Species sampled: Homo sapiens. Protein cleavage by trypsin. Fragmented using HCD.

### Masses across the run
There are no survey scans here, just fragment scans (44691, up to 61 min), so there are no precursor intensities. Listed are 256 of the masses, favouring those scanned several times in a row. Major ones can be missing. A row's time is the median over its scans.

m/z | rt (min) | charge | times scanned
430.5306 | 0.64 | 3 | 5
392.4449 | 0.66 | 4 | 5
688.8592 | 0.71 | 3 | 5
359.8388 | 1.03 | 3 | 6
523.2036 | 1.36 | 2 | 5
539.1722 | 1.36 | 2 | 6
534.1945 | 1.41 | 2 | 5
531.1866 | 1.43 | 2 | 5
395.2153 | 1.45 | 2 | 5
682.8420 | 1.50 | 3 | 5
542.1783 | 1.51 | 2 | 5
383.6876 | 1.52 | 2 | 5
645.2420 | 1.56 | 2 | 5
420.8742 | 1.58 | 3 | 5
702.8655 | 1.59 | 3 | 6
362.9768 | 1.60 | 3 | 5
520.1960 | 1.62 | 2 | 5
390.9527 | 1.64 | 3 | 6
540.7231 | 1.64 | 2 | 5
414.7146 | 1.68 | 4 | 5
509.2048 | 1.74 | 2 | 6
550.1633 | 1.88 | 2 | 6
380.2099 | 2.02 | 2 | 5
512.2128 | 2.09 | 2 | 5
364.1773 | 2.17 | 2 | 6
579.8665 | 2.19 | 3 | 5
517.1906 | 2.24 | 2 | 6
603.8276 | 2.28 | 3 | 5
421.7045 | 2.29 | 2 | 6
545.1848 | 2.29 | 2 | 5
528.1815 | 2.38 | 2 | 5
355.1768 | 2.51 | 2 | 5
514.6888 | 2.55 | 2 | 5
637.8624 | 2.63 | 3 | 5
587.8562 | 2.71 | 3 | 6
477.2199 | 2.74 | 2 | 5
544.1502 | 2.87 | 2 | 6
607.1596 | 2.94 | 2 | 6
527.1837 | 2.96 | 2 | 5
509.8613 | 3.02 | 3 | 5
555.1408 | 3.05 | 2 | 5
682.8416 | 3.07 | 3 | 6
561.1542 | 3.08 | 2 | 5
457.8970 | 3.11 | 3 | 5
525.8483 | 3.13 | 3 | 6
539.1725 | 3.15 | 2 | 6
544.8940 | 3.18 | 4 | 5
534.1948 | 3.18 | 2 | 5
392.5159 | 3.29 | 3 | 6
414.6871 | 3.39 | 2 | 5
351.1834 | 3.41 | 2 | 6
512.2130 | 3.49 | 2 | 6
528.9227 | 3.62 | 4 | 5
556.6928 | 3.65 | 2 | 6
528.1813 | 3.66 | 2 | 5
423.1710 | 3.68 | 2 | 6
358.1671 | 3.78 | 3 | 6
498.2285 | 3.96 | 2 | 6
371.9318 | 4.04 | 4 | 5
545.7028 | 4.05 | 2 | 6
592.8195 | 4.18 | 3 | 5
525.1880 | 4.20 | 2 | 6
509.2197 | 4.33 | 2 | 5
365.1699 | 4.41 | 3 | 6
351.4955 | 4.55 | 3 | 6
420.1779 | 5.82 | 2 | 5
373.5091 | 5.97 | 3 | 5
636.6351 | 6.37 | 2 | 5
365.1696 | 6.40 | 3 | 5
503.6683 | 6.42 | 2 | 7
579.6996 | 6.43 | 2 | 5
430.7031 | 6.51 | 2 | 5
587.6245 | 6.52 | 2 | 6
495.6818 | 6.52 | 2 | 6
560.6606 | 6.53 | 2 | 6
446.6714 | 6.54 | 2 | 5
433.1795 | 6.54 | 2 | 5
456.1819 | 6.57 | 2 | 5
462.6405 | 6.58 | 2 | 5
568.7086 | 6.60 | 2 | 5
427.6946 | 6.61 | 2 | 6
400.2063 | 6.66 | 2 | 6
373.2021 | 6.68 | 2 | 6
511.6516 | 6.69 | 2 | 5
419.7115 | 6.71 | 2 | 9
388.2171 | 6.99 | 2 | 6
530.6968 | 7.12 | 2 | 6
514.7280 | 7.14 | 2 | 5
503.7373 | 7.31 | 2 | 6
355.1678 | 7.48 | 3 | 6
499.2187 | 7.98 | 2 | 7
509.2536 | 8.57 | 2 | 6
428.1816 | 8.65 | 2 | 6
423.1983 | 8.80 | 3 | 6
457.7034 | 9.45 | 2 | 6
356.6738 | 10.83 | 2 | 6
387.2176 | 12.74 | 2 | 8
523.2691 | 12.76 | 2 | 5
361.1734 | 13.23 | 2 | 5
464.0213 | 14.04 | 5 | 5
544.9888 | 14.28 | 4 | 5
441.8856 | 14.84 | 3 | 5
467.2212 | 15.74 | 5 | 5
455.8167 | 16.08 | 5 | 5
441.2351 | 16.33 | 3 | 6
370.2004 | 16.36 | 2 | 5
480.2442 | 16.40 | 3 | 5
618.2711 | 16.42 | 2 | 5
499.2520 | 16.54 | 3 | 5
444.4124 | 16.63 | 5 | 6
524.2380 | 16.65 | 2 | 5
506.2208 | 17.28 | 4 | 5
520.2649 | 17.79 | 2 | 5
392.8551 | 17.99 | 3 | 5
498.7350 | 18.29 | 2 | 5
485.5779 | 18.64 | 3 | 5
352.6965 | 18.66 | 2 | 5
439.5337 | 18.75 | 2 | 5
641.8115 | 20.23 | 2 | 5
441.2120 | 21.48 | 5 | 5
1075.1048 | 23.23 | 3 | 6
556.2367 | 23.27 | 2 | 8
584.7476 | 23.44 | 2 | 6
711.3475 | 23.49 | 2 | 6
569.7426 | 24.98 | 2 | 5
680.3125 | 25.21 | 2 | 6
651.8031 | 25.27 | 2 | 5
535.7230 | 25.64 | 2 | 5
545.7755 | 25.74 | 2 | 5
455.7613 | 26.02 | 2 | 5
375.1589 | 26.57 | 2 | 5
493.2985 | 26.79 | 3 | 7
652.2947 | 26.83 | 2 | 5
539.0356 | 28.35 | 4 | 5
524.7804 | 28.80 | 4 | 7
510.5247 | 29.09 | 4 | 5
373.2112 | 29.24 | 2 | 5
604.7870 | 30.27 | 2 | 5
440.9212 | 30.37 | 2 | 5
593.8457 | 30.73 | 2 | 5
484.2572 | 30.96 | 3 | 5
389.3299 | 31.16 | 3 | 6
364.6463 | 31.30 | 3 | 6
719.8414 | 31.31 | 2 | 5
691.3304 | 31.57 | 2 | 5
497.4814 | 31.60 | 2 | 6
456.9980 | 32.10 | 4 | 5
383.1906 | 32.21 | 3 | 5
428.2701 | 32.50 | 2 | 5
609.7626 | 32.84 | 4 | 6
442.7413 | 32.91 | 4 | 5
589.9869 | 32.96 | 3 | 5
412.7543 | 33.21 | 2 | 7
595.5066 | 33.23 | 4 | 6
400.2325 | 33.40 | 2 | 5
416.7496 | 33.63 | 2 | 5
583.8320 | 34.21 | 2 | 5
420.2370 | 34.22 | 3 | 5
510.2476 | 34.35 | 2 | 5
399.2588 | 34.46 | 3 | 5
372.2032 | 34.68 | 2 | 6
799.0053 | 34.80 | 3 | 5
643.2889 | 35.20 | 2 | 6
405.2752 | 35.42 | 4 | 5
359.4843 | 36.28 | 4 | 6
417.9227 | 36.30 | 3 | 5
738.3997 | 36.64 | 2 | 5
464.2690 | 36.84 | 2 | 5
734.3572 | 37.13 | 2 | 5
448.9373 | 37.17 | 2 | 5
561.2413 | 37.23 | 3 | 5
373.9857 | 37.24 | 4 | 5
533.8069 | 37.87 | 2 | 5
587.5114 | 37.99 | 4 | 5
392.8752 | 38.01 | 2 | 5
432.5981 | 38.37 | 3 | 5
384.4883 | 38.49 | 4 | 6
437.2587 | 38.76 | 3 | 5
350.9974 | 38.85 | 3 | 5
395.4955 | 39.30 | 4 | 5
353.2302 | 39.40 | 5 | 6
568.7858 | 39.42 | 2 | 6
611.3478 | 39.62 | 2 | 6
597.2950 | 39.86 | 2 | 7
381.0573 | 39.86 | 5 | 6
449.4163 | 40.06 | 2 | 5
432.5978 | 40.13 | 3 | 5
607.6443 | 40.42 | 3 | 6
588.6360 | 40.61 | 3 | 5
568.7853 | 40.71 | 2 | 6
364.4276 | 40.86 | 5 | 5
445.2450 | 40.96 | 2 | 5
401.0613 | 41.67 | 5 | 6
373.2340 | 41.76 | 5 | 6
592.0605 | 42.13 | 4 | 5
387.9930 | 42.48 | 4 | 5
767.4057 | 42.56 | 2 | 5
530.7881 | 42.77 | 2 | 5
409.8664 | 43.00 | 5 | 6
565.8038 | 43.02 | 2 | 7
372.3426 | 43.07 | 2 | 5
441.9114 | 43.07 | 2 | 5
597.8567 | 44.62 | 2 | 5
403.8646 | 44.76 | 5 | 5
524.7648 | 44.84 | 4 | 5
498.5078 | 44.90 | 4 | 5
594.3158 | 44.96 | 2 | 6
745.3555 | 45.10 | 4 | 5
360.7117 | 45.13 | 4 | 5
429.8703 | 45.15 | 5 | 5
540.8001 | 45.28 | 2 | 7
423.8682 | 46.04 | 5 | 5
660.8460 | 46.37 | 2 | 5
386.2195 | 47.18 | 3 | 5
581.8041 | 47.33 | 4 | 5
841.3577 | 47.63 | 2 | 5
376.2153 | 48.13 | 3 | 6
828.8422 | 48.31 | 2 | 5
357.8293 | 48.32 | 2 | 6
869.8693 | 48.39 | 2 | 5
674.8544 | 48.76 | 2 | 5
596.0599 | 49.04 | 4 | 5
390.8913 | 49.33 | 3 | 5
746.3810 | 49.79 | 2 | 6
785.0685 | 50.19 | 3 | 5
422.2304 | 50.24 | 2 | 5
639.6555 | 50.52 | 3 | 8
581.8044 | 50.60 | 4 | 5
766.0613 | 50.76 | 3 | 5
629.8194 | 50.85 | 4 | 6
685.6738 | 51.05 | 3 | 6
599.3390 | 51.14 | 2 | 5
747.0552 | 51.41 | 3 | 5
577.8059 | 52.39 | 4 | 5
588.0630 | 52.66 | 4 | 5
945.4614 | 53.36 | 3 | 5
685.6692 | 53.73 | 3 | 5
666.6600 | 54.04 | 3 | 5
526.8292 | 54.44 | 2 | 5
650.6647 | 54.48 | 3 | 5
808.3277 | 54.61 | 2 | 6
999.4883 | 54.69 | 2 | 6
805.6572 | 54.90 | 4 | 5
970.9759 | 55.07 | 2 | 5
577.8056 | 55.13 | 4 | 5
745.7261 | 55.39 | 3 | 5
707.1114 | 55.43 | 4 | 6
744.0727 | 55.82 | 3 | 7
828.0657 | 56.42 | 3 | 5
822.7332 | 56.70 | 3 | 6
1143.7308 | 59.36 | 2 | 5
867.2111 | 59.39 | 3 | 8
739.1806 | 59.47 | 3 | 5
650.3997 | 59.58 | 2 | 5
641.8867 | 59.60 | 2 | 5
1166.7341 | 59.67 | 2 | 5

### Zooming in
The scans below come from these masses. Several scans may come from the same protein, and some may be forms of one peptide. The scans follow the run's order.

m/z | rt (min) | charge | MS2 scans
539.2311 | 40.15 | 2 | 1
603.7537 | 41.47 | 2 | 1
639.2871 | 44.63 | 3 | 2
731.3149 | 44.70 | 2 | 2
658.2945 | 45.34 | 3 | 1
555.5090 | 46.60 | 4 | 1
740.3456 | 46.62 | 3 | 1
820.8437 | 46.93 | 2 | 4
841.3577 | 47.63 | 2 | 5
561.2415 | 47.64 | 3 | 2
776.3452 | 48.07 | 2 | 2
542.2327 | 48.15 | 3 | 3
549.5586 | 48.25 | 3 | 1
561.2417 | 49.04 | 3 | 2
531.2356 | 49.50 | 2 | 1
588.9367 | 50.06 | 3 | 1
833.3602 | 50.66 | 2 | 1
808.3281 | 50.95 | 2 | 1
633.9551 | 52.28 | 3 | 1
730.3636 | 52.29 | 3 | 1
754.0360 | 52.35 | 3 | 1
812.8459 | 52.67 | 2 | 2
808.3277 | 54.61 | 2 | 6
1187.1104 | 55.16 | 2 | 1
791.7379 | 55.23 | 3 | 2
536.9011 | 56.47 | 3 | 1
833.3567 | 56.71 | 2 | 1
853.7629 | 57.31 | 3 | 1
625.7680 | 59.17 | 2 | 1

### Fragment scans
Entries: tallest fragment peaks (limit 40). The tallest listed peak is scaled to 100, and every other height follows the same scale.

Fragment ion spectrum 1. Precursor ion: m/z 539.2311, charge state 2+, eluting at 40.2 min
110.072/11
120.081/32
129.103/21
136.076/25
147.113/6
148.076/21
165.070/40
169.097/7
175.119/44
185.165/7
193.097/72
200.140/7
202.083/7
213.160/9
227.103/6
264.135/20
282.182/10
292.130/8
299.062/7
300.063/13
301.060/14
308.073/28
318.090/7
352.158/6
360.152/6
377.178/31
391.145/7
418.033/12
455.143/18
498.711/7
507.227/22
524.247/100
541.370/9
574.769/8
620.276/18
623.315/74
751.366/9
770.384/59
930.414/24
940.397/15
Ions assigned: 175.12 y1, 377.18 y3, 524.25 y4, 623.32 y5, 770.38 y6, 930.41 y7, 308.07 b2, 455.14 b3, 360.15 y3-NH3, 391.15 b3-CH4SO, 507.23 p-CH4SO++, 120.08 immonium F
Peptide call: M(ox)C(cam)FVFSDR [very strong]
Protein: Adenylosuccinate lyase (ADSL, P30566)

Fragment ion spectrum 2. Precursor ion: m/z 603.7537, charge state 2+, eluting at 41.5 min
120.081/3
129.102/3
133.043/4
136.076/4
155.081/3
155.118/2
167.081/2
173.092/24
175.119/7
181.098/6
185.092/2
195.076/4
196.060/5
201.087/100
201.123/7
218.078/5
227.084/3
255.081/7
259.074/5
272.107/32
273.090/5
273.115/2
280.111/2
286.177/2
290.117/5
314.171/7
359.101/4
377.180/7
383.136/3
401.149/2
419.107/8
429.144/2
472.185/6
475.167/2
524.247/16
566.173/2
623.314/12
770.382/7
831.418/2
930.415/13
Against scan 1, the neutral mass is about 129.05 Da heavier. The peaks in common include that scan's y1, y3, y4, y5, y6 and y7.
Ions assigned: 175.12 y1, 377.18 y3, 524.25 y4, 623.31 y5, 770.38 y6, 930.42 y7, 259.07 b2-H2O, 419.11 b3-H2O, 566.17 b4-H2O, 120.08 immonium F, 133.04 immonium C(cam)
Peptide call: EM(ox)C(cam)FVFSDR [very strong]
Protein: Adenylosuccinate lyase (ADSL, P30566)

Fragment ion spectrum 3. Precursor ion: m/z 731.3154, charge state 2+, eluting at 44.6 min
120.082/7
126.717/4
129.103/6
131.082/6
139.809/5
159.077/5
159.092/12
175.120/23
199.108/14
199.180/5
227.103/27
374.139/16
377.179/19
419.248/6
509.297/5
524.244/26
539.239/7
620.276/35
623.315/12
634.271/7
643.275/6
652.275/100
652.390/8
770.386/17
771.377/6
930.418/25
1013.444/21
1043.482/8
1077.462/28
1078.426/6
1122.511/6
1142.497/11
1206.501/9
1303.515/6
Compared with scan 2, this peptide measures about 255.12 Da heavier. The peaks in common include scan 2's y1, y3, y4, y5, y6 and y7.
Ions assigned: 175.12 y1, 377.18 y3, 524.24 y4, 623.32 y5, 770.39 y6, 930.42 y7, 1077.46 y8, 1206.50 y9, 652.28 y10++, 159.08 b2, 1142.50 y9-CH4SO, 620.28 y10-CH4SO++, 643.28 y10-H2O++, 131.08 a2, 199.11 int PE-CO, 227.10 int PE, 374.14 int PEM(ox), 120.08 immonium F
Peptide call: ASPEM(ox)C(cam)FVFSDR [very strong]
Protein: Adenylosuccinate lyase (ADSL, P30566)

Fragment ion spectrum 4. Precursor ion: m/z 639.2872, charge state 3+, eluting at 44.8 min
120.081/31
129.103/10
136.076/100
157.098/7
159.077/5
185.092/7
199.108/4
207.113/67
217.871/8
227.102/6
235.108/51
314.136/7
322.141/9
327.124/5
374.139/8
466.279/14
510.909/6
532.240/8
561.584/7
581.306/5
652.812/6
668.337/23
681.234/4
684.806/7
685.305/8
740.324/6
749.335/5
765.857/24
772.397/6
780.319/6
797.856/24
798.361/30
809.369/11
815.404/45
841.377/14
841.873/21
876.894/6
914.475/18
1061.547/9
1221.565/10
Ions assigned: 466.28 y3, 581.31 y4, 668.34 y5, 815.40 y6, 914.48 y7, 1061.55 y8, 1221.57 y9, 684.81 y10++, 749.34 y11++, 797.86 y12++, 532.24 y12+++, 841.38 y13++, 876.89 y14++, 235.11 b2, 322.14 b3, 129.10 y1-H2O, 652.81 y10-CH4SO++, 740.32 y11-H2O++, 765.86 y12-CH4SO++, 809.37 y13-CH4SO++, 207.11 a2, 157.10 int SP-CO, 159.08 int AS, 185.09 int SP, 199.11 int PE-CO, 227.10 int PE, 314.14 int SPE, 374.14 int PEM(ox), 681.23 int PEM(ox)C(cam)F, 120.08 immonium F, 136.08 immonium Y, 685.31 y10++ isotope, 798.36 y12++ isotope, 841.87 y13++ isotope
Peptide call: YASPEM(ox)C(cam)FVFSDRYK [very strong]
Protein: Adenylosuccinate lyase (ADSL, P30566)

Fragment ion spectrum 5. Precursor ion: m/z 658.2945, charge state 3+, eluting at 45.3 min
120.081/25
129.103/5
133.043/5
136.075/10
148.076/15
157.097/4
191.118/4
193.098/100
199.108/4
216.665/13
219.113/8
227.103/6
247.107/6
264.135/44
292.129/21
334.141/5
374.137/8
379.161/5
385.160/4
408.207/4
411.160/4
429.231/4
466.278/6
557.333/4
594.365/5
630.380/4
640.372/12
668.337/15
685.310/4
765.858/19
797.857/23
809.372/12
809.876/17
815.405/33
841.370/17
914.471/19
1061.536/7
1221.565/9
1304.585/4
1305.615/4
Relative to scan 4, the neutral mass is about 57.02 Da heavier. Recurring here: that scan's y3, y5, y6, y7, y8, y9, y12++ and y13++. Moved by the same mass: that scan's b2 to 292.13, b3 to 379.16.
Ions assigned: 466.28 y3, 668.34 y5, 815.41 y6, 408.21 y6++, 914.47 y7, 1061.54 y8, 1221.57 y9, 797.86 y12++, 841.37 y13++, 292.13 b2, 379.16 b3, 129.10 y1-H2O, 765.86 y12-CH4SO++, 809.37 y13-CH4SO++, 193.10 a1, 264.14 a2, 199.11 int PE-CO, 227.10 int PE, 374.14 int PEM(ox), 120.08 immonium F, 133.04 immonium C(cam), 136.08 immonium Y, 809.88 y13-CH4SO++ isotope
Peptide call: (cam)-YASPEM(ox)C(cam)FVFSDRYK [moderate]
Protein: Adenylosuccinate lyase (ADSL, P30566), if the peptide is right

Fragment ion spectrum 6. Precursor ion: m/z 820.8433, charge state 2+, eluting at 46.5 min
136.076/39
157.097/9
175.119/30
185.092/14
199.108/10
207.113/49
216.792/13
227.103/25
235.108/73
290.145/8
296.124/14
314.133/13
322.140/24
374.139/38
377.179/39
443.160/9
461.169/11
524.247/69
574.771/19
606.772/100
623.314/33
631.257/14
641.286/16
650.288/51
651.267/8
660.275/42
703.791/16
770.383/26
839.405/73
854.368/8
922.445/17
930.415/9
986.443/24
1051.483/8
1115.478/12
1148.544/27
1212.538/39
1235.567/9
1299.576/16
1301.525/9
Relative to scan 3, the neutral mass is about 179.06 Da heavier. The peaks in common include that scan's y1, y3, y4, y5, y6 and y7.
Ions assigned: 175.12 y1, 290.15 y2, 377.18 y3, 524.25 y4, 623.31 y5, 770.38 y6, 930.42 y7, 660.28 y10++, 703.79 y11++, 235.11 b2, 322.14 b3, 1301.53 y10-H2O, 651.27 y10-H2O++, 207.11 a2, 157.10 int SP-CO, 185.09 int SP, 199.11 int PE-CO, 227.10 int PE, 296.12 int SPE-H2O, 314.13 int SPE, 136.08 immonium Y
Peptide call: YASPEM(diox)C(cam)FVFSDR [strong]
Protein: Adenylosuccinate lyase (ADSL, P30566)

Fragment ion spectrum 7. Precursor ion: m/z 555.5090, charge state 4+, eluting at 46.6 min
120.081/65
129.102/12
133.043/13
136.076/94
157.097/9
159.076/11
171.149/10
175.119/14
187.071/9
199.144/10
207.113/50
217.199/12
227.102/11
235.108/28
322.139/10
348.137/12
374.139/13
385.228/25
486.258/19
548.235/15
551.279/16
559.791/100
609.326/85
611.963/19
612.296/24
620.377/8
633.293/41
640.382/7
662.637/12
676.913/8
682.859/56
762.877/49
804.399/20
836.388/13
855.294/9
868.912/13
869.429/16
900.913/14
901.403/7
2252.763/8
Against scan 4, this peptide measures about 303.17 Da heavier. The peaks in common include that scan's b2 and b3. Shifted by that mass, divided by the ion's charge: that scan's y10++ to 836.39 (y12++ here), y11++ to 900.91 (y13++ here), y12+++ to 633.29 (y14+++ here).
Ions assigned: 175.12 y1, 385.23 y5++, 486.26 y7++, 559.79 y8++, 609.33 y9++, 682.86 y10++, 762.88 y11++, 836.39 y12++, 900.91 y13++, 633.29 y14+++, 235.11 b2, 322.14 b3, 548.24 b5, 855.29 b7, 551.28 y8-NH3++, 868.91 y13-CH4SO++, 207.11 a2, 159.08 int AS, 227.10 int PE, 374.14 int PEM(ox), 120.08 immonium F, 133.04 immonium C(cam), 136.08 immonium Y
Peptide call: YASPEM(ox)C(cam)FVFSDRYKFR [very strong]
Protein: Adenylosuccinate lyase (ADSL, P30566)

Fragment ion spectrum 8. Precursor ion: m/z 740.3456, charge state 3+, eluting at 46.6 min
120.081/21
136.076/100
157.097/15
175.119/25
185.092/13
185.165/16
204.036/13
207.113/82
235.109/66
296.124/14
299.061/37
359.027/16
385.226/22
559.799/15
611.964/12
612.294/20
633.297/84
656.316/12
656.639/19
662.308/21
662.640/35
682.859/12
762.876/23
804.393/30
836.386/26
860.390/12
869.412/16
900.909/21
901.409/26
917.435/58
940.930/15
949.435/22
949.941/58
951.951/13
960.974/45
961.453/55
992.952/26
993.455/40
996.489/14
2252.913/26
The same neutral mass as scan 7, in a different charge state and at about the same time. Recurring here: that scan's y1, y5++, y8++, y10++, y11++, y12++, y13++ and y14+++.
Ions assigned: 175.12 y1, 385.23 y5++, 559.80 y8++, 682.86 y10++, 762.88 y11++, 836.39 y12++, 900.91 y13++, 633.30 y14+++, 992.95 y15++, 662.31 y15+++, 235.11 b2, 949.44 b15++, 804.39 y12-CH4SO++, 940.93 y14-NH3++, 207.11 a2, 120.08 immonium F, 136.08 immonium Y, 662.64 y15+++ isotope, 901.41 y13++ isotope, 993.46 y15++ isotope
Peptide call: YASPEM(ox)C(cam)FVFSDRYKFR [very strong]
Protein: Adenylosuccinate lyase (ADSL, P30566)

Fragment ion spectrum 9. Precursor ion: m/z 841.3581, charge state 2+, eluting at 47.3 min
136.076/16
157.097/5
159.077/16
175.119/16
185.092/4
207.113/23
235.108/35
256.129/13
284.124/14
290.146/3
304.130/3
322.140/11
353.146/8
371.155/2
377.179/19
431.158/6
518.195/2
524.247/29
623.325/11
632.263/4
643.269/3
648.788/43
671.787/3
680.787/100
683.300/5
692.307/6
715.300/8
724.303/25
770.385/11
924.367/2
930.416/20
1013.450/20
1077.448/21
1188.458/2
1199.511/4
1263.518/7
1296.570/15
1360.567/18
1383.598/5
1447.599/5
Compared with scan 3, the neutral mass is about 220.09 Da heavier. Recurring here: scan 3's y1, y3, y4, y6, y7 and y8.
Ions assigned: 175.12 y1, 290.15 y2, 377.18 y3, 524.25 y4, 770.39 y6, 930.42 y7, 1077.45 y8, 1263.52 y9, 632.26 y9++, 1360.57 y10, 680.79 y10++, 1447.60 y11, 724.30 y11++, 235.11 b2, 322.14 b3, 1013.45 y8-CH4SO, 1199.51 y9-CH4SO, 1296.57 y10-CH4SO, 648.79 y10-CH4SO++, 671.79 y10-H2O++, 1383.60 y11-CH4SO, 692.31 y11-CH4SO++, 715.30 y11-H2O++, 304.13 b3-H2O, 207.11 a2, 157.10 int SP-CO, 159.08 int AS, 185.09 int SP, 256.13 int ASP, 284.12 int PE(cam), 353.15 int SPE(cam)-H2O, 371.16 int SPE(cam), 431.16 int PE(cam)M(ox), 518.20 int SPE(cam)M(ox), 136.08 immonium Y
Peptide call: YASPE(cam)M(ox)C(cam)FVFSDR [strong]
Protein: Adenylosuccinate lyase (ADSL, P30566)

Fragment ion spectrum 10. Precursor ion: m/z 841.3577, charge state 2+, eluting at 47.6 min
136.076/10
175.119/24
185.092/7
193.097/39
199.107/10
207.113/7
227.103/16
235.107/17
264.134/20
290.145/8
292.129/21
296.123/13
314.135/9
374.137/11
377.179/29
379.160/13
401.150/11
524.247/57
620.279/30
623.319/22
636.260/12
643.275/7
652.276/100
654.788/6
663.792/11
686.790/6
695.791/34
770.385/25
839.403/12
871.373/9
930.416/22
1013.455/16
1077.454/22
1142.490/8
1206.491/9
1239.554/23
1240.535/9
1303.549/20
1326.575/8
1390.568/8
Same precursor as scan 9 and at about the same time. A modification may sit on another residue here, which would move the fragments between the two sites. Shared peaks include that scan's y1, y2, y3, y4, y6, y7 and y8.
Ions assigned: 175.12 y1, 290.15 y2, 377.18 y3, 524.25 y4, 623.32 y5, 770.39 y6, 930.42 y7, 1077.45 y8, 1206.49 y9, 1303.55 y10, 652.28 y10++, 1390.57 y11, 695.79 y11++, 292.13 b2, 379.16 b3, 1013.46 y8-CH4SO, 1142.49 y9-CH4SO, 1239.55 y10-CH4SO, 620.28 y10-CH4SO++, 643.28 y10-H2O++, 1326.58 y11-CH4SO, 663.79 y11-CH4SO++, 686.79 y11-H2O++, 193.10 a1, 264.13 a2, 185.09 int SP, 199.11 int PE-CO, 207.11 int FS-CO, 227.10 int PE, 235.11 int FS, 296.12 int SPE-H2O, 314.14 int SPE, 374.14 int PEM(ox), 136.08 immonium Y
Peptide call: (cam)-YASPEM(ox)C(cam)FVFSDR [moderate]
Protein: Adenylosuccinate lyase (ADSL, P30566), if the peptide is right

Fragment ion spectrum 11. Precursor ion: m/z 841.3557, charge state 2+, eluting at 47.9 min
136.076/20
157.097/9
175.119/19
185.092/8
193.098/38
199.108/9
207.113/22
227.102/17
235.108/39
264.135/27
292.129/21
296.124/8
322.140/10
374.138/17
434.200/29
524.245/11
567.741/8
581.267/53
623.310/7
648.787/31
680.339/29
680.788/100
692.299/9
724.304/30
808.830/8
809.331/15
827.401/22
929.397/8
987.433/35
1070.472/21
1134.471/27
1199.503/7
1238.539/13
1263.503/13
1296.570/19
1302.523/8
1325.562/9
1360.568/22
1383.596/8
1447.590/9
Same precursor as scan 9. A modification may sit on another residue here, which would move the fragments between the two sites. Recurring here: scan 9's b2, b3, y1, y9, y10, y10++, y11 and y11++.
Ions assigned: 175.12 y1, 434.20 y3, 581.27 y4, 680.34 y5, 827.40 y6, 987.43 y7, 1134.47 y8, 567.74 y8++, 1263.50 y9, 1360.57 y10, 680.79 y10++, 1447.59 y11, 724.30 y11++, 235.11 b2, 322.14 b3, 1070.47 y8-CH4SO, 1296.57 y10-CH4SO, 648.79 y10-CH4SO++, 1383.60 y11-CH4SO, 207.11 a2, 157.10 int SP-CO, 185.09 int SP, 199.11 int PE-CO, 227.10 int PE, 374.14 int PEM(ox), 136.08 immonium Y
Peptide call: YASPEM(ox)C(cam)FVFSD(cam)R [moderate]
Protein: Adenylosuccinate lyase (ADSL, P30566), if the peptide is right

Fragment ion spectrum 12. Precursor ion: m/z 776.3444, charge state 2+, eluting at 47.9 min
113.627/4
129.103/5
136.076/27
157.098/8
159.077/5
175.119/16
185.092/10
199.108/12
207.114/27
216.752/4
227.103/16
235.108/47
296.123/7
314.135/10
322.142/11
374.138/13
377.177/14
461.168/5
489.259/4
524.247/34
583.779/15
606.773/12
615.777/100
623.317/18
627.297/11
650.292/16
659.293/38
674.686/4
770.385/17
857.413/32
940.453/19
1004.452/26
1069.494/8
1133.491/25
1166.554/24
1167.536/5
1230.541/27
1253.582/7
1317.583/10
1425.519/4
Relative to scan 6, the neutral mass is about 89.00 Da lighter. Recurring here: scan 6's b2, b3, y1, y3, y4, y5 and y6. Shifted by that mass, divided by the ion's charge: scan 6's y10++ to 615.78, y11++ to 659.29.
Ions assigned: 175.12 y1, 377.18 y3, 524.25 y4, 623.32 y5, 770.39 y6, 1004.45 y8, 1133.49 y9, 1230.54 y10, 615.78 y10++, 1317.58 y11, 659.29 y11++, 235.11 b2, 322.14 b3, 606.77 y10-H2O++, 650.29 y11-H2O++, 207.11 a2, 157.10 int SP-CO, 159.08 int AS, 185.09 int SP, 199.11 int PE-CO, 227.10 int PE, 314.14 int SPE, 136.08 immonium Y
Peptide call: YASPEMCFVFSDR [strong]
Protein: Adenylosuccinate lyase (ADSL, P30566)

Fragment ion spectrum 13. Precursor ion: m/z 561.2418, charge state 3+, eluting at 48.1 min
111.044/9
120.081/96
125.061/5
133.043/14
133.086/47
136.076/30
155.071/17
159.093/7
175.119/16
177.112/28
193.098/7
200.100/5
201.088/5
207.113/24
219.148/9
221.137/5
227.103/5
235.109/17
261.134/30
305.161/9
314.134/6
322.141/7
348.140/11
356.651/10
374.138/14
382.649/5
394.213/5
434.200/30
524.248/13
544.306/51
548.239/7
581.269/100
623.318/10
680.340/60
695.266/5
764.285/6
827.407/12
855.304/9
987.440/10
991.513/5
The same neutral mass as scan 9, at another charge. A modification may sit on another residue here, which would move the fragments between the two sites. Recurring here: that scan's b2, b3 and y1.
Ions assigned: 175.12 y1, 434.20 y3, 581.27 y4, 680.34 y5, 827.41 y6, 987.44 y7, 235.11 b2, 322.14 b3, 548.24 b5, 695.27 b6, 855.30 b7, 207.11 a2, 227.10 int PE, 314.13 int SPE, 374.14 int PEM(ox), 394.21 int FVF, 120.08 immonium F, 133.04 immonium C(cam), 136.08 immonium Y
Peptide call: YASPEM(ox)C(cam)FVFSD(cam)R [moderate]
Protein: Adenylosuccinate lyase (ADSL, P30566), if the peptide is right

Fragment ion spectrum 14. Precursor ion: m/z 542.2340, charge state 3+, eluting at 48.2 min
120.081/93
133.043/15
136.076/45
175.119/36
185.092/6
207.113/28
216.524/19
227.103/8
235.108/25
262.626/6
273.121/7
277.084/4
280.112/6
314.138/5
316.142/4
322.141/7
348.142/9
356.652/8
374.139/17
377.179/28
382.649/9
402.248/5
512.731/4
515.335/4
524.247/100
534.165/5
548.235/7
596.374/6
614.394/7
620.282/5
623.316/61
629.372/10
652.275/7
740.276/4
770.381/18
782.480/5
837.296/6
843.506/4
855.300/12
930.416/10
Against scan 9, this peptide measures about 57.02 Da lighter. Recurring here: scan 9's b2, b3, y1, y3, y4, y6 and y7. Shifted by that mass, divided by the ion's charge: scan 9's y10++ to 652.28.
Ions assigned: 175.12 y1, 377.18 y3, 524.25 y4, 262.63 y4++, 623.32 y5, 770.38 y6, 930.42 y7, 652.28 y10++, 235.11 b2, 322.14 b3, 548.24 b5, 855.30 b7, 273.12 y2-NH3, 837.30 b7-H2O, 207.11 a2, 185.09 int SP, 227.10 int PE, 277.08 int EM(ox), 314.14 int SPE, 374.14 int PEM(ox), 534.17 int PEM(ox)C(cam), 120.08 immonium F, 133.04 immonium C(cam), 136.08 immonium Y
Peptide call: YASPEM(ox)C(cam)FVFSDR [very strong]
Protein: Adenylosuccinate lyase (ADSL, P30566)

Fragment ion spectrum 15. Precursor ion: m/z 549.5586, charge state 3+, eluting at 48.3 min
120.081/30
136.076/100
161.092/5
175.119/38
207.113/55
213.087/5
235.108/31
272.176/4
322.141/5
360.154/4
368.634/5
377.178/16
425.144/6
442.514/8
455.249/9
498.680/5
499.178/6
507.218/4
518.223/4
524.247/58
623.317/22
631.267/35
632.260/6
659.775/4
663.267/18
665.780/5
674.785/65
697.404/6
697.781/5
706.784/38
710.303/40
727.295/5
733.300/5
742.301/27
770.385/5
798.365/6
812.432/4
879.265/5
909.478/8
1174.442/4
Against scan 14, this peptide measures about 21.97 Da heavier. Recurring here: that scan's b2, b3, y1, y3, y4, y5 and y6. Shifted by that mass, divided by the ion's charge: that scan's y10++ to 663.27.
Ions assigned: 175.12 y1, 377.18 y3, 524.25 y4, 623.32 y5, 770.39 y6, 663.27 y10++, 442.51 y10+++, 706.78 y11++, 742.30 y12++, 235.11 b2, 322.14 b3, 360.15 y3-NH3, 507.22 y4-NH3, 631.27 y10-CH4SO++, 674.79 y11-CH4SO++, 697.78 y11-H2O++, 710.30 y12-CH4SO++, 733.30 y12-H2O++, 207.11 a2, 120.08 immonium F, 136.08 immonium Y
Peptide call: YASPEM(ox)C(cam)FVFSDR with a sodium ion in place of a proton (+21.982 Da); the site is not settled [strong]
Protein: Adenylosuccinate lyase (ADSL, P30566)

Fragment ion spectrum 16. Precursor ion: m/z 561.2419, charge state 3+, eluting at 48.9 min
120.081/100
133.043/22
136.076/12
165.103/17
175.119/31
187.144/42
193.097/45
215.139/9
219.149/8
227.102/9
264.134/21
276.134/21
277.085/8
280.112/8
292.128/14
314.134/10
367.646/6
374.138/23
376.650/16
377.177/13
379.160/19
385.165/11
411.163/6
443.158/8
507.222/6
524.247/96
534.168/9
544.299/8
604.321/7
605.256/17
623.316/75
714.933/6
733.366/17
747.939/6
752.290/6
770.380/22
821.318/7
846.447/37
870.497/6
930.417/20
The same neutral mass as scan 9, in a different charge state, but 2 min later. A modification may sit on another residue here, which would move the fragments between the two sites. Recurring here: scan 9's y1, y3, y4, y6 and y7.
Ions assigned: 175.12 y1, 377.18 y3, 524.25 y4, 623.32 y5, 770.38 y6, 930.42 y7, 292.13 b2, 379.16 b3, 605.26 b5, 752.29 b6, 507.22 y4-NH3, 193.10 a1, 264.13 a2, 227.10 int PE, 277.09 int EM(ox), 314.13 int SPE, 374.14 int PEM(ox), 534.17 int PEM(ox)C(cam), 120.08 immonium F, 133.04 immonium C(cam), 136.08 immonium Y
Peptide call: (cam)-YASPEM(ox)C(cam)FVFSDR [moderate]
Protein: Adenylosuccinate lyase (ADSL, P30566), if the peptide is right

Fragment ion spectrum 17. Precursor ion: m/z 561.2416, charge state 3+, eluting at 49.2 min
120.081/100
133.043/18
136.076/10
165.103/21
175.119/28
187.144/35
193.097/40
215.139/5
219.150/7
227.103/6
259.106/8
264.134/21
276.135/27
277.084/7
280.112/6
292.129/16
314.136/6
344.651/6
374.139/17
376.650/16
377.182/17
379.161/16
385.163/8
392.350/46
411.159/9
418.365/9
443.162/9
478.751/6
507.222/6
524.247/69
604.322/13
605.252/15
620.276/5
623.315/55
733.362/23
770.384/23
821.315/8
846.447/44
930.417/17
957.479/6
The same neutral mass as scan 9, in a different charge state, but 2 min later. A modification may sit on another residue here, which would move the fragments between the two sites. Shared peaks include that scan's y1, y3, y4, y6 and y7.
Ions assigned: 175.12 y1, 377.18 y3, 524.25 y4, 623.32 y5, 770.38 y6, 930.42 y7, 292.13 b2, 379.16 b3, 605.25 b5, 507.22 y4-NH3, 193.10 a1, 264.13 a2, 227.10 int PE, 277.08 int EM(ox), 314.14 int SPE, 374.14 int PEM(ox), 120.08 immonium F, 133.04 immonium C(cam), 136.08 immonium Y
Peptide call: (cam)-YASPEM(ox)C(cam)FVFSDR [moderate]
Protein: Adenylosuccinate lyase (ADSL, P30566), if the peptide is right

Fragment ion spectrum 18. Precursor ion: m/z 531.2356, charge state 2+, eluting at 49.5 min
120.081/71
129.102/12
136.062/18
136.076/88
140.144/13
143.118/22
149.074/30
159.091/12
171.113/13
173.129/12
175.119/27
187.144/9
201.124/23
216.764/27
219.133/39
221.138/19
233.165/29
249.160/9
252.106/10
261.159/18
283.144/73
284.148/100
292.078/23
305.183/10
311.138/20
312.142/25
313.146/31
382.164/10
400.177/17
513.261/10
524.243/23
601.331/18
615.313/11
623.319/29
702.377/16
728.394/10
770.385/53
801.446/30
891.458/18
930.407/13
Compared with scan 1, this peptide measures about 15.99 Da lighter. Recurring here: that scan's y1, y4, y5, y6 and y7. Shifted by that mass: that scan's b2 to 292.08.
Ions assigned: 175.12 y1, 524.24 y4, 623.32 y5, 770.39 y6, 930.41 y7, 292.08 b2, 120.08 immonium F
Peptide call: MC(cam)FVFSDR [very strong]
Protein: Adenylosuccinate lyase (ADSL, P30566)

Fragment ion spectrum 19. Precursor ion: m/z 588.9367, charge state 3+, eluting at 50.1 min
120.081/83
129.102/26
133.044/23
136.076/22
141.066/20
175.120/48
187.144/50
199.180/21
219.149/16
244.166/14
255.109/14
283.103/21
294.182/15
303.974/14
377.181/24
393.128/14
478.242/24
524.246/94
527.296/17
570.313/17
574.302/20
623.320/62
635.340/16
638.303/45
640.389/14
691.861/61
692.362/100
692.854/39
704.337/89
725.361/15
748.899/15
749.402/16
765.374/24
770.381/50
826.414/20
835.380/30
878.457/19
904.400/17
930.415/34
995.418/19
Relative to scan 12, this peptide measures about 213.11 Da heavier. Shared peaks include scan 12's y1, y3, y4, y5 and y6.
Ions assigned: 175.12 y1, 377.18 y3, 524.25 y4, 623.32 y5, 770.38 y6, 930.42 y7, 478.24 b4, 704.34 b6, 835.38 b7, 995.42 b8, 120.08 immonium F, 133.04 immonium C(cam), 136.08 immonium Y
Peptide call: RYASPEMC(cam)FVFSDR [very strong]
Protein: Adenylosuccinate lyase (ADSL, P30566)

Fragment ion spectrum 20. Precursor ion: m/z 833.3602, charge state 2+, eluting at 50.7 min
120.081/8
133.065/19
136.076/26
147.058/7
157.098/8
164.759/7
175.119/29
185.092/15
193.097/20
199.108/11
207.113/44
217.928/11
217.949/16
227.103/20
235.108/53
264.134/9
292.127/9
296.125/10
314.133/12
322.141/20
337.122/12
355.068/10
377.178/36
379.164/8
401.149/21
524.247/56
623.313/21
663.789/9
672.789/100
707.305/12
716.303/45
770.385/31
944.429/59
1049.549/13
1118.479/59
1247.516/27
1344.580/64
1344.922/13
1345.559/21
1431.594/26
Compared with scan 12, this peptide measures about 114.03 Da heavier. The peaks in common include that scan's b2, b3, y1, y3, y4, y5 and y6. Shifted by that mass, divided by the ion's charge: that scan's y8 to 1118.48, y9 to 1247.52, y10 to 1344.58, y10++ to 672.79, y11 to 1431.59.
Ions assigned: 175.12 y1, 377.18 y3, 524.25 y4, 623.31 y5, 770.39 y6, 1118.48 y8, 1247.52 y9, 1344.58 y10, 672.79 y10++, 1431.59 y11, 716.30 y11++, 235.11 b2, 322.14 b3, 663.79 y10-H2O++, 707.31 y11-H2O++, 207.11 a2, 157.10 int SP-CO, 185.09 int SP, 199.11 int PE-CO, 227.10 int PE, 296.13 int SPE-H2O, 314.13 int SPE, 120.08 immonium F, 136.08 immonium Y
Peptide call: YASPEM(cam)C(cam)FVFSDR [moderate]
Protein: Adenylosuccinate lyase (ADSL, P30566), if the peptide is right

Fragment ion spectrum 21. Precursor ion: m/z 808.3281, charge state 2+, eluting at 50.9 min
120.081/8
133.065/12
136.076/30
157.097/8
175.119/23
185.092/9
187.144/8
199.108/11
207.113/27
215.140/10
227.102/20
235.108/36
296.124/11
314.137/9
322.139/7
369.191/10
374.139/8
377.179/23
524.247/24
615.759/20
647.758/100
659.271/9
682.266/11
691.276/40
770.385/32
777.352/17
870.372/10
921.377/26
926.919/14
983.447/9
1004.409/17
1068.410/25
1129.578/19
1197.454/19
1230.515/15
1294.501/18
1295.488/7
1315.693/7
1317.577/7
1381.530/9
Against scan 14, the neutral mass is about 9.04 Da lighter. The peaks in common include that scan's b2, b3, y1, y3, y4 and y6. Moved by the same mass, divided by the ion's charge: scan 14's y7 to 921.38, y10++ to 647.76.
Ions assigned: 175.12 y1, 377.18 y3, 524.25 y4, 770.39 y6, 921.38 y7, 1068.41 y8, 1197.45 y9, 1294.50 y10, 647.76 y10++, 1381.53 y11, 691.28 y11++, 235.11 b2, 322.14 b3, 1004.41 y8-CH4SO, 1230.52 y10-CH4SO, 615.76 y10-CH4SO++, 659.27 y11-CH4SO++, 682.27 y11-H2O++, 207.11 a2, 157.10 int SP-CO, 185.09 int SP, 199.11 int PE-CO, 227.10 int PE, 296.12 int SPE-H2O, 314.14 int SPE, 374.14 int PEM(ox), 120.08 immonium F, 136.08 immonium Y
Peptide call: YASPEM(ox)C(triox)FVFSDR [strong]
Protein: Adenylosuccinate lyase (ADSL, P30566)

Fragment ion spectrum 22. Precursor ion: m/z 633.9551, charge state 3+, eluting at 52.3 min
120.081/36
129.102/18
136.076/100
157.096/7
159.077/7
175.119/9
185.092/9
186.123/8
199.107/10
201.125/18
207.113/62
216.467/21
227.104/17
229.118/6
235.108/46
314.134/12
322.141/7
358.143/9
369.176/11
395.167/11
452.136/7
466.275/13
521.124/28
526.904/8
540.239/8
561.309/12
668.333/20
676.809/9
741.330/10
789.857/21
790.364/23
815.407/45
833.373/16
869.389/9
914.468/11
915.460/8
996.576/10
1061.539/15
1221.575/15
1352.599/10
Against scan 4, this peptide measures about 16.00 Da lighter. Shared peaks include scan 4's b2, b3, y3, y5, y6, y7, y8 and y9. Shifted by that mass, divided by the ion's charge: that scan's y10++ to 676.81, y11++ to 741.33, y12++ to 789.86, y12+++ to 526.90, y13++ to 833.37.
Ions assigned: 466.28 y3, 668.33 y5, 815.41 y6, 914.47 y7, 1061.54 y8, 1221.58 y9, 1352.60 y10, 676.81 y10++, 741.33 y11++, 789.86 y12++, 526.90 y12+++, 833.37 y13++, 235.11 b2, 322.14 b3, 129.10 y1-H2O, 207.11 a2, 157.10 int SP-CO, 159.08 int AS, 185.09 int SP, 199.11 int PE-CO, 227.10 int PE, 314.13 int SPE, 358.14 int PEM, 120.08 immonium F, 136.08 immonium Y, 790.36 y12++ isotope
Peptide call: YASPEMC(cam)FVFSDRYK [very strong]
Protein: Adenylosuccinate lyase (ADSL, P30566)

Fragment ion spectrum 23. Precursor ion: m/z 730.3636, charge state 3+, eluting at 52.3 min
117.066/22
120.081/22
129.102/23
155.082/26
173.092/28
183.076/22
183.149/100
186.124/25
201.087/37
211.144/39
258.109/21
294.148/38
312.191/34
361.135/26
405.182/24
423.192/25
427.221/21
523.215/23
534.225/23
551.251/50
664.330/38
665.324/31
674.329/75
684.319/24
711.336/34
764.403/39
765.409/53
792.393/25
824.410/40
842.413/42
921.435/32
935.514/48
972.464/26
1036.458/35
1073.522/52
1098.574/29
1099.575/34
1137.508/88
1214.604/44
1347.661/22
Ions assigned: 294.15 y2, 423.19 y3, 551.25 y4, 664.33 y5, 792.39 y6, 921.44 y7, 1036.46 y8, 1137.51 y9, 1347.66 y11, 674.33 y11++, 201.09 b2, 842.41 b8, 129.10 y1-H2O, 405.18 y3-H2O, 534.23 y4-NH3, 972.46 y8-CH4SO, 665.32 y11-H2O++, 183.08 b2-H2O, 711.34 b7-H2O, 824.41 b8-H2O, 173.09 a2, 183.15 int LP-CO, 211.14 int LP, 258.11 int EQ, 312.19 int PIT, 427.22 int PITD, 684.32 int PITDEQ
Peptide call: EAEQTLGLPITDEQIQEM(ox)K [very strong]
Protein: Adenylosuccinate lyase (ADSL, P30566)

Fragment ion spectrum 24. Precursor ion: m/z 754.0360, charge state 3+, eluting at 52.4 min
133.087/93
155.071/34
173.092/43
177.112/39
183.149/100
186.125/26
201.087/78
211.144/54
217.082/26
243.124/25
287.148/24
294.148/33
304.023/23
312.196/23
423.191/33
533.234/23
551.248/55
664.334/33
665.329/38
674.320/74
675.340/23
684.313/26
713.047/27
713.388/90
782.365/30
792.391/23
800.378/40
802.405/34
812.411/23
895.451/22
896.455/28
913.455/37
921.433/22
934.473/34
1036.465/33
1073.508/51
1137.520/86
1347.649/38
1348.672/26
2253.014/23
Against scan 23, the neutral mass is about 71.02 Da heavier. Recurring here: scan 23's y4, y5, y6, y7, y8, y9, y11 and y11++.
Ions assigned: 294.15 y2, 423.19 y3, 551.25 y4, 664.33 y5, 792.39 y6, 921.43 y7, 1036.47 y8, 1137.52 y9, 1347.65 y11, 674.32 y11++, 201.09 b2, 800.38 b8, 913.46 b9, 533.23 y4-H2O, 1073.51 y9-CH4SO, 782.37 b8-H2O, 895.45 b9-H2O, 173.09 a2, 183.15 int LP-CO, 211.14 int LP, 217.08 int TD
Peptide call: AEAEQTLGLPITDEQIQEM(ox)K [strong]
Protein: Adenylosuccinate lyase (ADSL, P30566)

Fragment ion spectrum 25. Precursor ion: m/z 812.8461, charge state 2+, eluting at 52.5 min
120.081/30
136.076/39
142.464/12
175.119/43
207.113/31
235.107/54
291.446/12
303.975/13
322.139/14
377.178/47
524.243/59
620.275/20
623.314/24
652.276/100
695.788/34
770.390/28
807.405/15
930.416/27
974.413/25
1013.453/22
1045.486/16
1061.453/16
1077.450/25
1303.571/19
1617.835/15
Same neutral mass as scan 14, at another charge, but 4 min later. The peaks in common include that scan's b3, y1, y3, y4, y5, y6, y7 and y10++.
Ions assigned: 175.12 y1, 377.18 y3, 524.24 y4, 623.31 y5, 770.39 y6, 930.42 y7, 1077.45 y8, 652.28 y10++, 695.79 y11++, 235.11 b2, 322.14 b3, 1013.45 y8-CH4SO, 620.28 y10-CH4SO++, 207.11 a2, 120.08 immonium F, 136.08 immonium Y
Peptide call: YASPEM(ox)C(cam)FVFSDR [very strong]
Protein: Adenylosuccinate lyase (ADSL, P30566)

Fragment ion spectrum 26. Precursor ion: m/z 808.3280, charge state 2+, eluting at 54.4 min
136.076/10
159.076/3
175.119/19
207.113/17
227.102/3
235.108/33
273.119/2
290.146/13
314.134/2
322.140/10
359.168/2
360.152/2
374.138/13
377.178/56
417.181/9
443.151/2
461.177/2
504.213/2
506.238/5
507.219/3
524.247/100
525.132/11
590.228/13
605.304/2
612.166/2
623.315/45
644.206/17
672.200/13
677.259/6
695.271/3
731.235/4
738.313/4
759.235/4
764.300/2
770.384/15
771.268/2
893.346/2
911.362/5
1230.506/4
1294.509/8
Same precursor as scan 21, but 3 min later. Recurring here: that scan's b2, b3, y1, y3, y4, y6 and y10.
Ions assigned: 175.12 y1, 290.15 y2, 377.18 y3, 524.25 y4, 623.32 y5, 770.38 y6, 1294.51 y10, 235.11 b2, 322.14 b3, 695.27 b6, 273.12 y2-NH3, 359.17 y3-H2O, 360.15 y3-NH3, 506.24 y4-H2O, 507.22 y4-NH3, 605.30 y5-H2O, 590.23 y9-H2O++, 1230.51 y10-CH4SO, 677.26 b6-H2O, 207.11 a2, 159.08 int AS, 227.10 int PE, 314.13 int SPE, 374.14 int PEM(ox), 525.13 int PEM(ox)C(triox), 672.20 int PEM(ox)C(triox)F, 771.27 int PEM(ox)C(triox)FV, 136.08 immonium Y
Peptide call: YASPEM(ox)C(triox)FVFSDR [strong]
Protein: Adenylosuccinate lyase (ADSL, P30566)

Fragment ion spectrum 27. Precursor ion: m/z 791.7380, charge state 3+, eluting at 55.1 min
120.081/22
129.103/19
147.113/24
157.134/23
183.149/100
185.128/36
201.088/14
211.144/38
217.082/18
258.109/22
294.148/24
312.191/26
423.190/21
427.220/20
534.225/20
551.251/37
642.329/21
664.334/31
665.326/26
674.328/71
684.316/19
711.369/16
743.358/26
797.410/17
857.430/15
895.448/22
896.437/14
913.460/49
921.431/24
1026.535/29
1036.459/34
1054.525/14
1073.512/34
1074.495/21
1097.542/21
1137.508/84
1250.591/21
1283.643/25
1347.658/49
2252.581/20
Relative to scan 24, the neutral mass is about 113.11 Da heavier. The peaks in common include scan 24's y3, y4, y5, y7, y8, y9, y11 and y11++.
Ions assigned: 147.11 y1, 294.15 y2, 423.19 y3, 551.25 y4, 664.33 y5, 921.43 y7, 1036.46 y8, 1137.51 y9, 1250.59 y10, 1347.66 y11, 674.33 y11++, 185.13 b2, 743.36 b7, 913.46 b9, 129.10 y1-H2O, 534.23 y4-NH3, 1073.51 y9-CH4SO, 1283.64 y11-CH4SO, 642.33 y11-CH4SO++, 665.33 y11-H2O++, 895.45 b9-H2O, 896.44 b9-NH3, 157.13 a2, 183.15 int LP-CO, 201.09 int AE, 211.14 int LP, 217.08 int TD, 258.11 int EQ, 312.19 int PIT, 427.22 int PITD, 684.32 int PITDEQ
Peptide call: LAEAEQTLGLPITDEQIQEM(ox)K [very strong]
Protein: Adenylosuccinate lyase (ADSL, P30566)

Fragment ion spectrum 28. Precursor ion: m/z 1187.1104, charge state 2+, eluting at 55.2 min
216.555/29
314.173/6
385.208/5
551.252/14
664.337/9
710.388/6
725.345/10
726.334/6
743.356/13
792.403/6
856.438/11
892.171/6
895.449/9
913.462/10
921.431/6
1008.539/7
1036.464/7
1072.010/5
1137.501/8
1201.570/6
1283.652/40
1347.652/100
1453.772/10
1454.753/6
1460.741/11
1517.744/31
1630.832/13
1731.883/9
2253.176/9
The same neutral mass as scan 27, in a different charge state and at about the same time. The peaks in common include scan 27's b7, b9, y4, y5, y7, y8, y9 and y11.
Ions assigned: 551.25 y4, 664.34 y5, 792.40 y6, 921.43 y7, 1036.46 y8, 1137.50 y9, 1347.65 y11, 1460.74 y12, 1517.74 y13, 1630.83 y14, 1731.88 y15, 314.17 b3, 385.21 b4, 743.36 b7, 856.44 b8, 913.46 b9, 1283.65 y11-CH4SO, 725.35 b7-H2O, 726.33 b7-NH3, 895.45 b9-H2O, 1008.54 b10-H2O
Peptide call: LAEAEQTLGLPITDEQIQEM(ox)K [strong]
Protein: Adenylosuccinate lyase (ADSL, P30566)

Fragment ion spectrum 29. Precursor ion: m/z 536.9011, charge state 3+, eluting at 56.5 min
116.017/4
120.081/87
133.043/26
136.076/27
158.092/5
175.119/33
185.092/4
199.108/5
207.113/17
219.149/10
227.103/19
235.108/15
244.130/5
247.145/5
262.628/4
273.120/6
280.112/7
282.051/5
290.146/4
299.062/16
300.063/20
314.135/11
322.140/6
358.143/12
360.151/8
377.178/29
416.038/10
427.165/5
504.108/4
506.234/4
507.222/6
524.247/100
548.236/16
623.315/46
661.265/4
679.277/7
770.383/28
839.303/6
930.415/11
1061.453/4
Compared with scan 12, this peptide measures about 57.01 Da heavier. Shared peaks include scan 12's b2, b3, y1, y3, y4, y5 and y6. Moved by the same mass: scan 12's y8 to 1061.45.
Ions assigned: 175.12 y1, 290.15 y2, 377.18 y3, 524.25 y4, 262.63 y4++, 623.32 y5, 770.38 y6, 930.42 y7, 1061.45 y8, 235.11 b2, 322.14 b3, 548.24 b5, 679.28 b6, 839.30 b7, 158.09 y1-NH3, 273.12 y2-NH3, 360.15 y3-NH3, 506.23 y4-H2O, 507.22 y4-NH3, 661.27 b6-H2O, 207.11 a2, 185.09 int SP, 199.11 int PE-CO, 219.15 int FV-CO, 227.10 int PE, 247.15 int FV, 314.14 int SPE, 358.14 int PEM, 120.08 immonium F, 133.04 immonium C(cam), 136.08 immonium Y
Peptide call: YASPEMC(cam)FVFSDR [very strong]
Protein: Adenylosuccinate lyase (ADSL, P30566)

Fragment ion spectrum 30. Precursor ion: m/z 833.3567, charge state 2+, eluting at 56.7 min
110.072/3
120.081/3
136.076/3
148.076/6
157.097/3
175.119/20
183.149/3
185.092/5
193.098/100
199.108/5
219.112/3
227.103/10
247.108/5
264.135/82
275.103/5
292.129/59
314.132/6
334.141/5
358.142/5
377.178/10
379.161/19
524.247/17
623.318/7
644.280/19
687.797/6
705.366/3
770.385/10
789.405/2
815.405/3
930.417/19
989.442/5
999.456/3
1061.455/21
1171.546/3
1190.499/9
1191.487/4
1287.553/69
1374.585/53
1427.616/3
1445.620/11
Against scan 29, this peptide measures about 57.02 Da heavier. The peaks in common include scan 29's y1, y3, y4, y5, y6, y7 and y8. Moved by the same mass: scan 29's b2 to 292.13, b3 to 379.16.
Ions assigned: 175.12 y1, 377.18 y3, 524.25 y4, 623.32 y5, 770.39 y6, 930.42 y7, 1061.46 y8, 1190.50 y9, 1287.55 y10, 644.28 y10++, 1374.59 y11, 687.80 y11++, 1445.62 y12, 292.13 b2, 379.16 b3, 1427.62 y12-H2O, 193.10 a1, 264.14 a2, 157.10 int SP-CO, 185.09 int SP, 199.11 int PE-CO, 227.10 int PE, 358.14 int PEM, 120.08 immonium F, 136.08 immonium Y
Peptide call: (cam)-YASPEMC(cam)FVFSDR [moderate]
Protein: Adenylosuccinate lyase (ADSL, P30566), if the peptide is right

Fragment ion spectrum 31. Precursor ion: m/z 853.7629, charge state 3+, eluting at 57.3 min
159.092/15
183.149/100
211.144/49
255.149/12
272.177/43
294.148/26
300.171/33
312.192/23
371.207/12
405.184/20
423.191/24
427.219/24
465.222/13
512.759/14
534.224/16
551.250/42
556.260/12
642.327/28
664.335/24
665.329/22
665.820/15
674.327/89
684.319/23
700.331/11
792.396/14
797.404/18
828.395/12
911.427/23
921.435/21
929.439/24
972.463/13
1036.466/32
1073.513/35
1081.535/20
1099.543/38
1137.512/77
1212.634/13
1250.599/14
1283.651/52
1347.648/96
Compared with scan 28, the neutral mass is about 186.06 Da heavier. Recurring here: scan 28's y4, y5, y6, y7, y8, y9 and y11. Moved by the same mass: scan 28's b9 to 1099.54 (b10 here).
Ions assigned: 294.15 y2, 423.19 y3, 551.25 y4, 664.34 y5, 792.40 y6, 921.44 y7, 1036.47 y8, 1137.51 y9, 1250.60 y10, 1347.65 y11, 674.33 y11++, 300.17 b2, 371.21 b3, 700.33 b6, 828.40 b7, 929.44 b8, 1099.54 b10, 1212.63 b11, 405.18 y3-H2O, 534.22 y4-NH3, 972.46 y8-CH4SO, 1073.51 y9-CH4SO, 1283.65 y11-CH4SO, 642.33 y11-CH4SO++, 665.33 y11-H2O++, 665.82 y11-NH3++, 911.43 b8-H2O, 1081.54 b10-H2O, 272.18 a2, 183.15 int LP-CO, 211.14 int LP, 312.19 int PIT, 427.22 int PITD, 556.26 int PITDE, 684.32 int PITDEQ, 159.09 immonium W
Peptide call: WLAEAEQTLGLPITDEQIQEM(ox)K [very strong]
Protein: Adenylosuccinate lyase (ADSL, P30566)

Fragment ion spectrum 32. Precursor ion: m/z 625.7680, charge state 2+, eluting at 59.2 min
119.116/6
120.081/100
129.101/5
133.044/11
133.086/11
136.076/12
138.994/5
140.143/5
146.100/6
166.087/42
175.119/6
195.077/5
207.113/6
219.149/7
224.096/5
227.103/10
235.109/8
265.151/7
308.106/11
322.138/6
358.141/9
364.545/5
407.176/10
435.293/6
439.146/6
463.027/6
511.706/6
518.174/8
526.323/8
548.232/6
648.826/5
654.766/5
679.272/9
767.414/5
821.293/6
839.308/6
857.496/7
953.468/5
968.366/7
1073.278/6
Compared with scan 29, the neutral mass is about 358.16 Da lighter. The peaks in common include scan 29's b2, b3, b5, b6 and b7. Moved by the same mass: scan 29's y4 to 166.09 (y1 here), y5 to 265.15 (y2 here).
Ions assigned: 166.09 y1, 265.15 y2, 235.11 b2, 322.14 b3, 548.23 b5, 679.27 b6, 839.31 b7, 821.29 b7-H2O, 968.37 b8-H2O, 207.11 a2, 227.10 int PE, 308.11 int C(cam)F, 358.14 int PEM, 439.15 int MC(cam)F, 518.17 int PEMC(cam), 120.08 immonium F, 133.04 immonium C(cam), 136.08 immonium Y
Peptide call: YASPEMC(cam)FVF [very strong]
Protein: Adenylosuccinate lyase (ADSL, P30566)

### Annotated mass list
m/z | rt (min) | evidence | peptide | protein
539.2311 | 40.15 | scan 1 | M(ox)C(cam)FVFSDR | ADSL
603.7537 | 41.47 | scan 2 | EM(ox)C(cam)FVFSDR | ADSL
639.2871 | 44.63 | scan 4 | YASPEM(ox)C(cam)FVFSDRYK | ADSL
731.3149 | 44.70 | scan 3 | ASPEM(ox)C(cam)FVFSDR | ADSL
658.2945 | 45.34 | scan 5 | (cam)-YASPEM(ox)C(cam)FVFSDRYK (uncertain) | ADSL, if the peptide is right
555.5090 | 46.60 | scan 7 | YASPEM(ox)C(cam)FVFSDRYKFR | ADSL
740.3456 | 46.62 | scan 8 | YASPEM(ox)C(cam)FVFSDRYKFR | ADSL
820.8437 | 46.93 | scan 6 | YASPEM(diox)C(cam)FVFSDR | ADSL
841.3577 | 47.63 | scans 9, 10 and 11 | YASPE(cam)M(ox)C(cam)FVFSDR | ADSL
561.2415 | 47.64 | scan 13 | YASPEM(ox)C(cam)FVFSD(cam)R (uncertain) | ADSL, if the peptide is right
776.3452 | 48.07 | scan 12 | YASPEMCFVFSDR | ADSL
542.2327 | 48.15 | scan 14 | YASPEM(ox)C(cam)FVFSDR | ADSL
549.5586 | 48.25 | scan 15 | YASPEM(ox)C(cam)FVFSDR, carrying a sodium ion in place of a proton (+21.982 Da) at an undetermined site | ADSL
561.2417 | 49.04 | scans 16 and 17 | (cam)-YASPEM(ox)C(cam)FVFSDR (uncertain) | ADSL, if the peptide is right
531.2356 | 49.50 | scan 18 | MC(cam)FVFSDR | ADSL
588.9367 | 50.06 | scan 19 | RYASPEMC(cam)FVFSDR | ADSL
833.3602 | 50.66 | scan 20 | YASPEM(cam)C(cam)FVFSDR (uncertain) | ADSL, if the peptide is right
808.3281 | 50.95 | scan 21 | YASPEM(ox)C(triox)FVFSDR | ADSL
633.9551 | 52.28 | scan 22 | YASPEMC(cam)FVFSDRYK | ADSL
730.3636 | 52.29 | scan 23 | EAEQTLGLPITDEQIQEM(ox)K | ADSL
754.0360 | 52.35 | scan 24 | AEAEQTLGLPITDEQIQEM(ox)K | ADSL
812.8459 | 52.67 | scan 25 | YASPEM(ox)C(cam)FVFSDR | ADSL
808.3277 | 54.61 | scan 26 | YASPEM(ox)C(triox)FVFSDR | ADSL
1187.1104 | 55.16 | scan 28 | LAEAEQTLGLPITDEQIQEM(ox)K | ADSL
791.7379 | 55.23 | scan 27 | LAEAEQTLGLPITDEQIQEM(ox)K | ADSL
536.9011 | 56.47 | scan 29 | YASPEMC(cam)FVFSDR | ADSL
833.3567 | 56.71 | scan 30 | (cam)-YASPEMC(cam)FVFSDR (uncertain) | ADSL, if the peptide is right
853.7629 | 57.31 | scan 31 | WLAEAEQTLGLPITDEQIQEM(ox)K | ADSL
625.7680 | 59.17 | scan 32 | YASPEMC(cam)FVF | ADSL

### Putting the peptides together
- Scans 1, 2, 3, 4, 6, 7, 8, 9, 12, 14, 15, 18, 19, 21, 22, 23, 24, 25, 26, 27, 28, 29, 31 and 32: 12 peptides of Adenylosuccinate lyase (ADSL, P30566). These scans cover residues 20-37 and 45-66 of its 484 residues. Scans 5, 10, 11, 13, 16, 17, 20 and 30 may belong here too.